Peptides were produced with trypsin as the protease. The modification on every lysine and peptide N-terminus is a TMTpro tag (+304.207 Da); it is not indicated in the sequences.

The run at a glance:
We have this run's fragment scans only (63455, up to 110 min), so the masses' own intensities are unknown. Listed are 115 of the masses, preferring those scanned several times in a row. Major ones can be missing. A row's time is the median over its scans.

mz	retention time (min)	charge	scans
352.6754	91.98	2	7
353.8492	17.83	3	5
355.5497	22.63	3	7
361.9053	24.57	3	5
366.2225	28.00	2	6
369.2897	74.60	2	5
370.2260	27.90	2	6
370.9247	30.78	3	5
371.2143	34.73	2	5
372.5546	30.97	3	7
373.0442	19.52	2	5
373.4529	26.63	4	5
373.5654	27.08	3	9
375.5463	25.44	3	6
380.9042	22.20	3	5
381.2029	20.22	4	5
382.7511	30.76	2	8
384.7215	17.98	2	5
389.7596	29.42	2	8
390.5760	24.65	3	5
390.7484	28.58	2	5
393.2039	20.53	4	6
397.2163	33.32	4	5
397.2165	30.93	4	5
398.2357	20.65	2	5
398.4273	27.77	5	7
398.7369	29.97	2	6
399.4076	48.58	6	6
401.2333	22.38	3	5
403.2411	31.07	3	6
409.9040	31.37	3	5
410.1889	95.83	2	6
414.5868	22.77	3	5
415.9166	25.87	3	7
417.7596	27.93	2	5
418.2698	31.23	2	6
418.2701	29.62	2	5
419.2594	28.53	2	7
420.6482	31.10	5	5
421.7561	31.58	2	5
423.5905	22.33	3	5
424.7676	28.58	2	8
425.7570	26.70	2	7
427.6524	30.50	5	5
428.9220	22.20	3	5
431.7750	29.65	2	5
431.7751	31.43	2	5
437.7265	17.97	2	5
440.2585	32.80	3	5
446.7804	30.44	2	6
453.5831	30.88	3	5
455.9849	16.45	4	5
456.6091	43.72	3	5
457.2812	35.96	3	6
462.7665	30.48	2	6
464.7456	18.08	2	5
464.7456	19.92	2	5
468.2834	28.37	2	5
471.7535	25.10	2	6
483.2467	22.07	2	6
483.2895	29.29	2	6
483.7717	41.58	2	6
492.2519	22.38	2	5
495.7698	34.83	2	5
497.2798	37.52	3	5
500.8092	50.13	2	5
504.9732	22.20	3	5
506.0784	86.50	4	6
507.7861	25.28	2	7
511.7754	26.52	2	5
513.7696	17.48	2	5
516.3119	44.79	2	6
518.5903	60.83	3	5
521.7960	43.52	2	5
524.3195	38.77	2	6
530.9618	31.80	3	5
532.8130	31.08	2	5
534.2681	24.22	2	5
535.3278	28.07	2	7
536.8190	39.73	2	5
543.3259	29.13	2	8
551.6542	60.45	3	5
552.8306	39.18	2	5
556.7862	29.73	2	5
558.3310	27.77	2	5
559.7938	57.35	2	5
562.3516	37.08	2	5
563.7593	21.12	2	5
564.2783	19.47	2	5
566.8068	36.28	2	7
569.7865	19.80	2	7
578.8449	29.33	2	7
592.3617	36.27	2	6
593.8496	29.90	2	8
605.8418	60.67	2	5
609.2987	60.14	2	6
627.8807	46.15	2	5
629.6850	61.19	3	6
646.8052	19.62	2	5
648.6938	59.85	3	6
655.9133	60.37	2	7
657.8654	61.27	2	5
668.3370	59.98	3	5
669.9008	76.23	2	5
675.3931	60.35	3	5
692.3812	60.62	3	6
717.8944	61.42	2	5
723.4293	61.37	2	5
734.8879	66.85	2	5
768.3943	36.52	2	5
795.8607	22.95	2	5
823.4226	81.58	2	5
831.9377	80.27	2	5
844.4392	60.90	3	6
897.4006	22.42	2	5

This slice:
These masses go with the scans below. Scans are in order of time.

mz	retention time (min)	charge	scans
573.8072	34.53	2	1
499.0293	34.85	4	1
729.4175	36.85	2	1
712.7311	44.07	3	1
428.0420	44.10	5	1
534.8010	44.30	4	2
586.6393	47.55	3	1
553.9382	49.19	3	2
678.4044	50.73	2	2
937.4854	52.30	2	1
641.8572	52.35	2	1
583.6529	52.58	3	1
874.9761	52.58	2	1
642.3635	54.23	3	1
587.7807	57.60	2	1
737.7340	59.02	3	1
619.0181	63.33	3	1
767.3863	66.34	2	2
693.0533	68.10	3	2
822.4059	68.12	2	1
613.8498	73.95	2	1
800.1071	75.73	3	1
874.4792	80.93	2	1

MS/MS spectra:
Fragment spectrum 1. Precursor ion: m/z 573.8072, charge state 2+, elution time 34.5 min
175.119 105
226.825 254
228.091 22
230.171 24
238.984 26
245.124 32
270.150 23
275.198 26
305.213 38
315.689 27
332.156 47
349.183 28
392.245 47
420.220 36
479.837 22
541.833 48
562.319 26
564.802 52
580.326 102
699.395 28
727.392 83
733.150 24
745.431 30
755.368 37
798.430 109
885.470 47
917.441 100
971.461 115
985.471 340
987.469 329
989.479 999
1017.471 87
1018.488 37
Peptide candidates:
1. STSFASSR (prob. 0.99)
Annotated peaks:
175.12 y1
245.12 y2-NH3
305.21 tag ion
332.16 y3-NH3
349.18 y3
392.25 b1
420.22 y4
562.32 b3-H2O
564.80 parent-H2O^2
580.33 b3
699.40 a4
727.39 b4
755.37 y7
798.43 b5
885.47 b6

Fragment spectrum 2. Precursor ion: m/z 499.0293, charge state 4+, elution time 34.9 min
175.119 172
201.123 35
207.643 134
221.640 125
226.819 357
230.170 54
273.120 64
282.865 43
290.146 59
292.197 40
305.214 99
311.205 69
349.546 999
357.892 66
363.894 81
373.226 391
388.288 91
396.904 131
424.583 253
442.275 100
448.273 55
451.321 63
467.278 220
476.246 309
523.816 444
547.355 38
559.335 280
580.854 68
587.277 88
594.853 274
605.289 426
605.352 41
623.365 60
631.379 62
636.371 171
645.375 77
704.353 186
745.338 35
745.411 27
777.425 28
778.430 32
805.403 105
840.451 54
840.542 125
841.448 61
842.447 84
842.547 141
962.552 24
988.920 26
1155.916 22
Peptide candidates:
1. HKGDAATVESVDR (prob. 0.99)
Annotated peaks:
175.12 y1
201.12 int. TV
221.64 b1^2
273.12 y2-NH3
290.15 y2
292.20 b2^3
305.21 tag ion
311.21 b3^3
349.55 b4^3
373.23 b5^3
396.90 b6^3
442.28 b1
476.25 y4
523.82 b4^2
559.34 b5^2
587.28 y5-H2O
594.85 b6^2
605.29 y5
636.37 b7-H2O^2
645.38 b7^2
704.35 y6
805.40 y7

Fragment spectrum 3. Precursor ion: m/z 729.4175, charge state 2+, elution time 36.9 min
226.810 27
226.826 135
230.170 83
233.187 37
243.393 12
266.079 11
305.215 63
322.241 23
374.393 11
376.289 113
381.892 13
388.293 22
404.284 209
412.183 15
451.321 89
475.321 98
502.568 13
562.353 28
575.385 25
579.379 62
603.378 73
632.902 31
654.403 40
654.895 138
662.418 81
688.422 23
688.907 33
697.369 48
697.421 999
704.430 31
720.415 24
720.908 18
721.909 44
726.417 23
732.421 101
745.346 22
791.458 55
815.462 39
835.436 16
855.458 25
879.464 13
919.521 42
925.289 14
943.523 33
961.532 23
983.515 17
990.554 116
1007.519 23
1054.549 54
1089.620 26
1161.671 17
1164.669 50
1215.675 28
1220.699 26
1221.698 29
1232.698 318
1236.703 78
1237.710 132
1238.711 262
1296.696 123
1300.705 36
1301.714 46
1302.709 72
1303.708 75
Peptide candidates:
1. VAQEM[Oxidation]QK (prob. 0.99)
Annotated peaks:
305.22 tag ion
376.29 a1
404.28 b1
451.32 y1
475.32 b2
562.35 y2-NH3
575.39 a3
579.38 y2
603.38 b3
662.42 y3-CH4SO
697.42 parent-CH4SO^2
704.43 a4
720.42 parent-H2O^2
720.91 parent-NH3^2
726.42 y3
732.42 b4
791.46 y4-CH4SO
815.46 b5-CH4SO
855.46 y4
879.46 b5
919.52 y5-CH4SO
943.52 b6-CH4SO
983.52 y5
990.55 y6-CH4SO
1007.52 b6
1054.55 y6

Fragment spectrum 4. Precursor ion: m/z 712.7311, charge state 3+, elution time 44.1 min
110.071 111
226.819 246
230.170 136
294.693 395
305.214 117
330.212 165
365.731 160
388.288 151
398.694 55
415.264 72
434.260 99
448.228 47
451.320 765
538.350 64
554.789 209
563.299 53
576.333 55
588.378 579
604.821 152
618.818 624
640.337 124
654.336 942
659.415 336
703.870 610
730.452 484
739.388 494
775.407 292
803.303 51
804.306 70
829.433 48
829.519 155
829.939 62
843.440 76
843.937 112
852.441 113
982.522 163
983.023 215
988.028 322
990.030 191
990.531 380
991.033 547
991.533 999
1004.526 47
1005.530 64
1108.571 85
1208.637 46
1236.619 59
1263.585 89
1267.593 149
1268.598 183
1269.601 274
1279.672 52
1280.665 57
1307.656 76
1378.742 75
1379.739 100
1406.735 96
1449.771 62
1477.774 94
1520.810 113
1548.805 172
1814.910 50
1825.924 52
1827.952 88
Peptide candidates:
1. ERGEGFQQAVAAHK (prob. 0.99)
Annotated peaks:
110.07 imm H
294.69 y2^2
305.21 tag ion
330.21 y3^2
365.73 y4^2
415.26 y5^2
434.26 b1
451.32 y1
554.79 b7^2
588.38 y2
618.82 b8^2
654.34 b9^2
659.42 y3
703.87 b10^2
730.45 y4
739.39 b11^2
829.52 y5
843.44 b13^2
843.94 b13^2 iso1
1108.57 b7
1208.64 a8
1236.62 b8
1279.67 a9
1280.67 a9 iso1
1307.66 b9
1378.74 a10
1379.74 a10 iso1
1406.74 b10
1449.77 a11
1477.77 b11
1520.81 a12
1548.81 b12

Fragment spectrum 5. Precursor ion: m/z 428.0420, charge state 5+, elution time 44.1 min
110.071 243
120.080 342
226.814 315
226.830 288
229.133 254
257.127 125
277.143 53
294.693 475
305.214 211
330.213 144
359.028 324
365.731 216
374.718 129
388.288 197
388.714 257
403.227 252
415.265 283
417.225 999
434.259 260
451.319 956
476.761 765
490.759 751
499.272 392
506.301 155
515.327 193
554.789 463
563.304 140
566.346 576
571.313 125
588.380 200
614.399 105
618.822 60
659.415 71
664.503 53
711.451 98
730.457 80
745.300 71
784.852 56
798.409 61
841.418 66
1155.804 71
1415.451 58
Same neutral mass as scan 4, in a different charge state and at about the same time. Recurring here: scan 4's y1, y2, y2^2, y3, y3^2, y4, y4^2 and y5^2.
Peptide candidates:
1. ERGEGFQQAVAAHK (prob. 0.99)
Annotated peaks:
110.07 imm H
120.08 imm F
294.69 y2^2
305.21 tag ion
330.21 y3^2
365.73 y4^2
388.71 b4^2
415.27 y5^2
417.23 b5^2
434.26 b1
451.32 y1
490.76 b6^2
506.30 y7-NH3^2
554.79 b7^2
588.38 y2
618.82 b8^2
659.42 y3
730.46 y4

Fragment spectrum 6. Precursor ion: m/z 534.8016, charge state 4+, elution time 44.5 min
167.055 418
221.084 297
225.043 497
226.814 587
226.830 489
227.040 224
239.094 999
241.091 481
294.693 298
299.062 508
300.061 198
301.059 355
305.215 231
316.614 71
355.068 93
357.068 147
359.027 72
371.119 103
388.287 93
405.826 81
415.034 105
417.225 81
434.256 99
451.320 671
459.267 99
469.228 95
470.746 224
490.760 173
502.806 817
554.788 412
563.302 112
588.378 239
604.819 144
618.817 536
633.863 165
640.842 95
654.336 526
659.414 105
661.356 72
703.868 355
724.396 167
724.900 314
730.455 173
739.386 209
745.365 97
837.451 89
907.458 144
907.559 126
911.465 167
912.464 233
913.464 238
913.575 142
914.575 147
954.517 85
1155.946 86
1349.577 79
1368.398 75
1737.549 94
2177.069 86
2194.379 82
Same neutral mass as scan 5, at another charge and at about the same time. Recurring here: scan 5's b6^2, b7^2, b8^2, y1, y2, y2^2, y3 and y4.
Peptide candidates:
1. ERGEGFQQAVAAHK (prob. 0.99)
Annotated peaks:
294.69 y2^2
305.22 tag ion
417.23 b5^2
434.26 b1
451.32 y1
490.76 b6^2
554.79 b7^2
588.38 y2
618.82 b8^2
654.34 b9^2
659.41 y3
703.87 b10^2
730.46 y4
739.39 b11^2

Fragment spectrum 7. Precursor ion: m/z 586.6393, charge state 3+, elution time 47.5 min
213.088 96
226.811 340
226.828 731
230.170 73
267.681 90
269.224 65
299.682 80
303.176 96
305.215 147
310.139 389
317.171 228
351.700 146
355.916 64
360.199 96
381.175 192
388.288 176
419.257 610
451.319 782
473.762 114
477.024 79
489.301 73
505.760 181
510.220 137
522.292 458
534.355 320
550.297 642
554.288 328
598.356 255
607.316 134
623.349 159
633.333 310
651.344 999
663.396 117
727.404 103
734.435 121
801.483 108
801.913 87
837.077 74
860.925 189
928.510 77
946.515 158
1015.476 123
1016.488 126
Peptide candidates:
1. NMTPPDAEM[Oxidation]K (prob. 0.99)
Annotated peaks:
213.09 int. PD
267.68 y2-CH4SO^2
299.68 y2^2
305.22 tag ion
310.14 int. PPD
381.18 int. PPDA
419.26 b1
451.32 y1
473.76 y6-CH4SO^2
505.76 y6^2
510.22 int. PPDAE
522.29 y7-CH4SO^2
534.36 y2-CH4SO
550.30 b2
554.29 y7^2
598.36 y2
623.35 a3
633.33 b3-H2O
651.34 b3
663.40 y3-CH4SO
727.40 y3
734.44 y4-CH4SO
946.52 y6-CH4SO

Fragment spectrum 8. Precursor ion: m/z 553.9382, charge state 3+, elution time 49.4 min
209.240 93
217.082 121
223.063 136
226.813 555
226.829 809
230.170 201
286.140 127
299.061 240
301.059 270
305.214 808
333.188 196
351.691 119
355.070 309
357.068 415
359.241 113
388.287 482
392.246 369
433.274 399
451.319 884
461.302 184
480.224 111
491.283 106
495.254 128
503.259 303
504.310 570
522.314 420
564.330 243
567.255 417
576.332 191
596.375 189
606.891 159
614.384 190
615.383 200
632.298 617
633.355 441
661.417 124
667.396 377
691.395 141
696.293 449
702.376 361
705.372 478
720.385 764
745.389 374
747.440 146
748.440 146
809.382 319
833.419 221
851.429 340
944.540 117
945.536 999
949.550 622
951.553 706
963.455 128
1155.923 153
Peptide candidates:
1. QAESMLESM[Oxidation]ASR (prob. 0.99)
Annotated peaks:
305.21 tag ion
333.19 y3
433.27 b1
480.22 y4
503.26 y5-CH4SO
504.31 b2
567.26 y5
632.30 y6-CH4SO
633.36 b3
696.29 y6
702.38 b4-H2O
720.39 b4
745.39 y7-CH4SO
809.38 y7
833.42 b5-H2O
851.43 b5
963.46 y9-CH4SO

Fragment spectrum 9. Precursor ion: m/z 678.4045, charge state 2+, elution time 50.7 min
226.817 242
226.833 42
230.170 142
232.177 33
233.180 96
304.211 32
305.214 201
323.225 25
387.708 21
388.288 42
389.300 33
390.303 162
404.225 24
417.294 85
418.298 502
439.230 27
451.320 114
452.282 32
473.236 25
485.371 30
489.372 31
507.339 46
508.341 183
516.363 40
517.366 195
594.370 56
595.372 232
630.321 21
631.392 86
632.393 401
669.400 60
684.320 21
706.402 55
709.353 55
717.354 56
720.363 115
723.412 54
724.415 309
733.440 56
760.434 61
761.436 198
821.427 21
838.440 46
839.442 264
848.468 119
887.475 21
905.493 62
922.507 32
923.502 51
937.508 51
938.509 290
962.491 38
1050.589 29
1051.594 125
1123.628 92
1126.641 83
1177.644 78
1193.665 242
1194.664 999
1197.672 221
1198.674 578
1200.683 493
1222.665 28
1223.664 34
Peptide candidates:
1. LVDESGK (prob. 0.90)
Annotated peaks:
305.21 tag ion
390.30 a1
418.30 b1
451.32 y1
489.37 a2
508.34 y2
517.37 b2
595.37 y3
632.39 b3
669.40 parent-H2O^2
706.40 y4-H2O
724.42 y4
733.44 a4
761.44 b4
821.43 y5-H2O
839.44 y5
848.47 b5
887.48 b6-H2O
905.49 b6
938.51 y6

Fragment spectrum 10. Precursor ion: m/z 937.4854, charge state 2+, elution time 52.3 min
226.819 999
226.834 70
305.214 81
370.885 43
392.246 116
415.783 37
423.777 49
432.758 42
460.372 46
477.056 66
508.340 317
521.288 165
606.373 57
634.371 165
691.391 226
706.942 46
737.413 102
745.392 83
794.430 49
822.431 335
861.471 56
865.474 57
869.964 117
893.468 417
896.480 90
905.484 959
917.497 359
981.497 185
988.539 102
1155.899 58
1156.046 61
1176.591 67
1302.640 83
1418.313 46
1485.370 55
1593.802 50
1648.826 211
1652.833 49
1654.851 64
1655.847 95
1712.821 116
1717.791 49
Peptide candidates:
1. SELGMAPM[Oxidation]NDGK (prob. 0.99)
Annotated peaks:
305.21 tag ion
392.25 b1
508.34 y2
521.29 b2
606.37 a3
634.37 b3
691.39 b4
737.41 y4
822.43 b5
865.47 a6
893.47 b6
905.48 parent-CH4SO^2
917.50 y6-CH4SO
981.50 y6
988.54 y7-CH4SO
1176.59 y9-CH4SO

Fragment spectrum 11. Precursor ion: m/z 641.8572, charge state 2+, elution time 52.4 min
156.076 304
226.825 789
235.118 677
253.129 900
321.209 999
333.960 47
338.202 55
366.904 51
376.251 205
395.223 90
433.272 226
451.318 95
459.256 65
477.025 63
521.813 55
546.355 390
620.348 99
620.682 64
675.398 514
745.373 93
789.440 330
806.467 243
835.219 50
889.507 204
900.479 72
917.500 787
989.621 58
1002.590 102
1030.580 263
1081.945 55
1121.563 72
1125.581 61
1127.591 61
Peptide candidates:
1. AGLENQLPH (prob. 0.99)
Annotated peaks:
156.08 y1
235.12 y2-H2O
253.13 y2
376.25 b1
433.27 b2
546.36 b3
675.40 b4
789.44 b5
889.51 a6
900.48 b6-NH3
917.50 b6
1002.59 a7
1030.58 b7

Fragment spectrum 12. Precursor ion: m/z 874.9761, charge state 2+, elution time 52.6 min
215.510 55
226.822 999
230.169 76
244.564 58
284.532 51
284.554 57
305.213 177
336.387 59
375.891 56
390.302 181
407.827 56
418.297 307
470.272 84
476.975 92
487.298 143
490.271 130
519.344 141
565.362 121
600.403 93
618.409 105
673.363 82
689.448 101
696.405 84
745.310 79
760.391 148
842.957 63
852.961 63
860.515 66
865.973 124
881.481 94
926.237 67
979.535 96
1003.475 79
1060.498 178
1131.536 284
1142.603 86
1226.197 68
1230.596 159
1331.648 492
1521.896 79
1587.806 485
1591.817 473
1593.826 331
Peptide candidates:
1. ITVAGGGESGQ[Deamidated]AGAIR (prob. 0.98)
Annotated peaks:
305.21 tag ion
390.30 a1
418.30 b1
470.27 y5-NH3
487.30 y5
519.34 b2
600.40 b3-H2O
618.41 b3
673.36 y7
689.45 b4
760.39 y8
860.52 b7
865.97 parent-H2O^2
1003.48 y11
1060.50 y12
1131.54 y13
1230.60 y14
1331.65 y15

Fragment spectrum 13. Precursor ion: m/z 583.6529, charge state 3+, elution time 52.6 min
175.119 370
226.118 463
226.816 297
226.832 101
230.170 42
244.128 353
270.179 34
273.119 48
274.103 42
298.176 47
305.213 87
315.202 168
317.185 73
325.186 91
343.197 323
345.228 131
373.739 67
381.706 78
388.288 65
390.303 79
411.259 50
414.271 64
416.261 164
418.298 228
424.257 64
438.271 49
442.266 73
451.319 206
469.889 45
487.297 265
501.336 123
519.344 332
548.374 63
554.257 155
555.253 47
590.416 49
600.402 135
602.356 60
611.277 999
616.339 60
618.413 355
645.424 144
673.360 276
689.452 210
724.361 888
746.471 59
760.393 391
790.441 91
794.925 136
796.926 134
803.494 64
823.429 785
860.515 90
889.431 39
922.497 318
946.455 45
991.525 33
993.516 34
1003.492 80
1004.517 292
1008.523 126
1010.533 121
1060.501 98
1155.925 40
Same neutral mass as scan 12, in a different charge state and at about the same time. Shared peaks include that scan's b2, b3, b4, b7, y5, y7, y8 and y12.
Peptide candidates:
1. ITVAGGGESGQ[Deamidated]AGAIR (prob. 0.99)
Annotated peaks:
175.12 y1
274.10 int. GES
305.21 tag ion
390.30 a1
416.26 y4
418.30 b1
487.30 y5
501.34 b2-H2O
519.34 b2
590.42 a3
600.40 b3-H2O
616.34 y6
618.41 b3
673.36 y7
689.45 b4
746.47 b5
760.39 y8
803.49 b6
860.52 b7
889.43 y9
946.46 y10
1060.50 y12

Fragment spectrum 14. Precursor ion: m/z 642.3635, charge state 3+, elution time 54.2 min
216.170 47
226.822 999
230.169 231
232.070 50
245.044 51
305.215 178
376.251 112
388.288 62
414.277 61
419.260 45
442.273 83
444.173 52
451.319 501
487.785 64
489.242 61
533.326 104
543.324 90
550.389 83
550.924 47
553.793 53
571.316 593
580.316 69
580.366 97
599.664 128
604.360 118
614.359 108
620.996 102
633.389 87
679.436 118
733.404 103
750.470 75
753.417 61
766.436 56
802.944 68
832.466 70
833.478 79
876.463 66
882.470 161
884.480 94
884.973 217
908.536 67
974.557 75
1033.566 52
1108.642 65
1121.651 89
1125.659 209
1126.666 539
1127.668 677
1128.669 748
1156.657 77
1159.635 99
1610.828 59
Peptide candidates:
1. DRVVAEANWEK (prob. 0.95)
Annotated peaks:
305.22 tag ion
451.32 y1
487.79 b6^2
571.32 b8-H2O^2
580.32 b8^2
580.37 y2
753.42 y10^2
766.44 y3
974.56 b6
1159.64 b8

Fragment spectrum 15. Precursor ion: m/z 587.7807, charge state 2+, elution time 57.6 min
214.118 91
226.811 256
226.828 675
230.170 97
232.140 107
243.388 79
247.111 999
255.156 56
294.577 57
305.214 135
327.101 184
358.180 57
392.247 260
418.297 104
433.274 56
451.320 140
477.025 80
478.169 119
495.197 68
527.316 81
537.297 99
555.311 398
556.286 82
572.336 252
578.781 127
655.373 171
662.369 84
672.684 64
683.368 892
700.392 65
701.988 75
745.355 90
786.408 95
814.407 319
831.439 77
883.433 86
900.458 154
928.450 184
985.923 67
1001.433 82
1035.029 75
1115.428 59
Peptide candidates:
1. SYQMNPM (prob. 0.95)
Annotated peaks:
247.11 y2
305.21 tag ion
392.25 b1
527.32 a2
537.30 b2-H2O
555.31 b2
578.78 parent-H2O^2
655.37 a3
683.37 b3
786.41 a4
814.41 b4
900.46 a5
928.45 b5

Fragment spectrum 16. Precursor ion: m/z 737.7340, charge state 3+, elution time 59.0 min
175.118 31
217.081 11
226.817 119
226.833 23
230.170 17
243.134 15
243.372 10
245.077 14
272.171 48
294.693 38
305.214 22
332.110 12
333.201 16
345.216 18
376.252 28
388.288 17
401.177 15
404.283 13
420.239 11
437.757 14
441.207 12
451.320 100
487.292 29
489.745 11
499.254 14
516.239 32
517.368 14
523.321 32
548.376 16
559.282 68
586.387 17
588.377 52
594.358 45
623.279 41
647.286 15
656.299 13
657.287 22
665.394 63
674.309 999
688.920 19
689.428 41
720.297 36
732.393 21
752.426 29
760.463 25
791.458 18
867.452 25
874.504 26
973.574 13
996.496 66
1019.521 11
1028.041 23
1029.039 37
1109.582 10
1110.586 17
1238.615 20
Peptide candidates:
1. AFAASN[Deamidated]ELEVNATHK (prob. 0.99)
Annotated peaks:
294.69 y2^2
305.21 tag ion
332.11 int. SN[Deamidated]E
345.22 y3^2
376.25 b1
437.76 y5^2
451.32 y1
487.29 y6^2
523.32 b2
588.38 y2
594.36 b3
665.39 b4
689.43 y3
752.43 b5
760.46 y4
867.45 b6
874.50 y5
973.57 y6
996.50 b7
1109.58 b8
1238.62 b9

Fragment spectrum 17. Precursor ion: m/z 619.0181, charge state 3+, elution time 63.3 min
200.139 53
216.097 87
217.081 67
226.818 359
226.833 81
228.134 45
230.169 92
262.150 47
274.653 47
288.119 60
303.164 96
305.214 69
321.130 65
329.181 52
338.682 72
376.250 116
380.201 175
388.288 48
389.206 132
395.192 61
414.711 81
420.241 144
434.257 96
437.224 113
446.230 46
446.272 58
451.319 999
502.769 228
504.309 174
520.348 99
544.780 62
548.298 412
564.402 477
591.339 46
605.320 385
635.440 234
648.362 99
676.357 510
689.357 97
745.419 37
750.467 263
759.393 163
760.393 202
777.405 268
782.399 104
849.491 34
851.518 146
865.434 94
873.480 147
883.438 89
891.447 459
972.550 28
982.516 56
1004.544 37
Peptide candidates:
1. DQGATNLTDALK (prob. 0.99)
Annotated peaks:
200.14 int. NL-CO
216.10 int. TN
217.08 int. TD
228.13 int. NL
288.12 int. TDA
305.21 tag ion
329.18 int. TNL
420.24 b1
451.32 y1
548.30 b2
564.40 y2
605.32 b3
635.44 y3
648.36 a4
676.36 b4
750.47 y4
759.39 b5-H2O
777.41 b5
851.52 y5
891.45 b6

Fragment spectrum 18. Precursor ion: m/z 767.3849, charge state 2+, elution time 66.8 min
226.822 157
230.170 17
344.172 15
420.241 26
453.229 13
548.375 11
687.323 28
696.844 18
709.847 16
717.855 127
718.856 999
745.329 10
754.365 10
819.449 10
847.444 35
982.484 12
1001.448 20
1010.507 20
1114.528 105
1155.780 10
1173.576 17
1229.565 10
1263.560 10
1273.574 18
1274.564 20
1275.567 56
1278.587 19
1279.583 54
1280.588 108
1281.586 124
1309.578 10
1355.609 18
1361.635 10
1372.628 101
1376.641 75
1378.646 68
Peptide candidates:
1. DLGAGEYYWR (prob. 0.90)
Annotated peaks:
344.17 y2-NH3
420.24 b1
687.32 y4
819.45 a6
847.44 b6
1001.45 y8
1010.51 b7
1114.53 y9
1173.58 b8

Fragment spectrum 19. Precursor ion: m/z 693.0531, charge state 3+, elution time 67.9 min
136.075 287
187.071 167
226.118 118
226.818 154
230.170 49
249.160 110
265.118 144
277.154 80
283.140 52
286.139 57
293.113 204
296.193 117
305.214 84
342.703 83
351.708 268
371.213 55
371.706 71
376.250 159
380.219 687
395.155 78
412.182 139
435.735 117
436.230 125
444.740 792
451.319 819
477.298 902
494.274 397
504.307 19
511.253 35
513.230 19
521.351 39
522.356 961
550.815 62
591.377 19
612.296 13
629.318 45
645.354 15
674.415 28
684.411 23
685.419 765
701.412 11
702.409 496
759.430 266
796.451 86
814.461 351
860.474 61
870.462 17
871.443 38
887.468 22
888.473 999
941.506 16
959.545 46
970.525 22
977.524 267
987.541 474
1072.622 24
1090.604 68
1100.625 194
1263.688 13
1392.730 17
Peptide candidates:
1. ATPQGEVLYEYAK (prob. 0.99)
Annotated peaks:
136.08 imm Y
187.07 int. GE
226.12 int. PQ
249.16 int. LY-CO
265.12 int. YE-CO
277.15 int. LY
283.14 int. PQG
286.14 int. GEV
293.11 int. YE
305.21 tag ion
376.25 b1
412.18 int. PQGE
451.32 y1
477.30 b2
511.25 int. PQGEV
522.36 y2
674.42 a4
685.42 y3
702.41 b4
759.43 b5
796.45 y4-H2O
814.46 y4
860.47 a6
870.46 b6-H2O
871.44 b6-NH3
888.47 b6
959.55 a7
977.52 y5
987.54 b7
1090.60 y6
1100.63 b8
1263.69 b9
1392.73 b10

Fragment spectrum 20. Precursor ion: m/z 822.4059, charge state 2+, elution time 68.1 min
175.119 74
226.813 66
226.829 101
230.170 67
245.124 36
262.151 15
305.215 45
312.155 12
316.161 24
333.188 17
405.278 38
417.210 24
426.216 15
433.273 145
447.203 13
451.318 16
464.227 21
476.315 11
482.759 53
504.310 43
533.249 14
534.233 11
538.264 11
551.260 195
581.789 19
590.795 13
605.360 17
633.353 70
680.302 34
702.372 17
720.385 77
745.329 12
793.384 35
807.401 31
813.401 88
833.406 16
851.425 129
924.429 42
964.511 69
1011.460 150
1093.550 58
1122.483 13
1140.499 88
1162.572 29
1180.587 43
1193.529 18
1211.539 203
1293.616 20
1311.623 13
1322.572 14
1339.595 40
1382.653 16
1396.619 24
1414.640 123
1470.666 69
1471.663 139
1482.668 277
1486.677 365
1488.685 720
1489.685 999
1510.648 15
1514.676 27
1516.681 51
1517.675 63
Against scan 8, the neutral mass is about 16.00 Da lighter. Recurring here: scan 8's b1, b2, b3, b4, b5 and y3. Shifted by that mass: scan 8's y4 to 464.23, y5 to 551.26, y6 to 680.30, y7 to 793.38.
Peptide candidates:
1. QAESMLESMASR (prob. 0.99)
Annotated peaks:
175.12 y1
245.12 y2-NH3
262.15 y2
305.22 tag ion
316.16 y3-NH3
333.19 y3
405.28 a1
433.27 b1
447.20 y4-NH3
464.23 y4
476.32 a2
504.31 b2
533.25 y5-H2O
534.23 y5-NH3
551.26 y5
605.36 a3
633.35 b3
680.30 y6
702.37 b4-H2O
720.39 b4
793.38 y7
813.40 parent-H2O^2
851.43 b5
924.43 y8
964.51 b6
1011.46 y9
1093.55 b7
1122.48 y10-H2O
1140.50 y10
1162.57 b8-H2O
1180.59 b8
1193.53 y11-H2O
1211.54 y11
1293.62 b9-H2O
1311.62 b9
1382.65 b10

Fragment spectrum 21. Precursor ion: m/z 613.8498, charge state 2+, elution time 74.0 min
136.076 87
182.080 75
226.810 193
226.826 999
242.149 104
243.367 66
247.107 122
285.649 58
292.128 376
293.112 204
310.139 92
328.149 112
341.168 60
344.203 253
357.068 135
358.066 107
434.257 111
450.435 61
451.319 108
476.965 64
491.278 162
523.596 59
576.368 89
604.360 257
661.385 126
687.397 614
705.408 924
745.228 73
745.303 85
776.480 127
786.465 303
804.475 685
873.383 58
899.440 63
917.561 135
Peptide candidates:
1. EGLTVIQY (prob. 0.99)
Annotated peaks:
136.08 imm Y
182.08 y1
242.15 int. IQ
292.13 y2-H2O
293.11 y2-NH3
310.14 y2
434.26 b1
491.28 b2
576.37 a3
604.36 b3
687.40 b4-H2O
705.41 b4
776.48 a5
786.47 b5-H2O
804.48 b5
917.56 b6

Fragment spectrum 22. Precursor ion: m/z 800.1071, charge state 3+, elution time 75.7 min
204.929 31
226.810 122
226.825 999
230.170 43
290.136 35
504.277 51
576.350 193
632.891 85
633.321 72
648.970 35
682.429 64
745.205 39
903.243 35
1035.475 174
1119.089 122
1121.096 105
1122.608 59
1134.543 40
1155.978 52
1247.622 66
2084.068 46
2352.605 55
Peptide candidates:
1. GEKIDIVPW[Trp->Kynurenin]DEDITR (prob. 0.40)
Annotated peaks:
504.28 y4
576.35 b5^2
632.89 b6^2
633.32 y5
682.43 b7^2
1035.48 y8
1134.54 y9
1247.62 y10

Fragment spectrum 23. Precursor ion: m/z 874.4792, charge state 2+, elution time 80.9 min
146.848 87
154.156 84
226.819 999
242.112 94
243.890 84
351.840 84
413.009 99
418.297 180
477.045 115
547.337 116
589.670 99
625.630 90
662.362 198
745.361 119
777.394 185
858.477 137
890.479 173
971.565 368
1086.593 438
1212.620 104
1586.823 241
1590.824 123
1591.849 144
Peptide candidates:
1. LEN[Deamidated]DIPVPGSVFR (prob. 0.95)
Annotated peaks:
242.11 int. PGS
418.30 b1
547.34 b2
662.36 b3
777.39 b4
858.48 y8
890.48 b5
971.57 y9
1086.59 b7

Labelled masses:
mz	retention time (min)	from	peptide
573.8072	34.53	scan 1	STSFASSR
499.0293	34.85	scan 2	HKGDAATVESVDR
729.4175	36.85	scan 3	VAQEM[Oxidation]QK
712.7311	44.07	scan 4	ERGEGFQQAVAAHK
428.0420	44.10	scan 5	ERGEGFQQAVAAHK
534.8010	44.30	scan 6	ERGEGFQQAVAAHK
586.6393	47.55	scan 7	NMTPPDAEM[Oxidation]K
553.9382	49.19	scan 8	QAESMLESM[Oxidation]ASR
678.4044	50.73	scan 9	LVDESGK
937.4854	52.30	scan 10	SELGMAPM[Oxidation]NDGK
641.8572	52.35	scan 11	AGLENQLPH
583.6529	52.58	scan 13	ITVAGGGESGQ[Deamidated]AGAIR
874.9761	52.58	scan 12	ITVAGGGESGQ[Deamidated]AGAIR
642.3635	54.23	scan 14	DRVVAEANWEK
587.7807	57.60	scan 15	SYQMNPM
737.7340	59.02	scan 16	AFAASN[Deamidated]ELEVNATHK
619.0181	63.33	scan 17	DQGATNLTDALK
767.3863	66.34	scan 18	DLGAGEYYWR
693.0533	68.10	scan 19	ATPQGEVLYEYAK
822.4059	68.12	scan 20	QAESMLESMASR
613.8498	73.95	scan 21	EGLTVIQY
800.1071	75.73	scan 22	GEKIDIVPW[Trp->Kynurenin]DEDITR (only a guess)
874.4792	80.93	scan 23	LEN[Deamidated]DIPVPGSVFR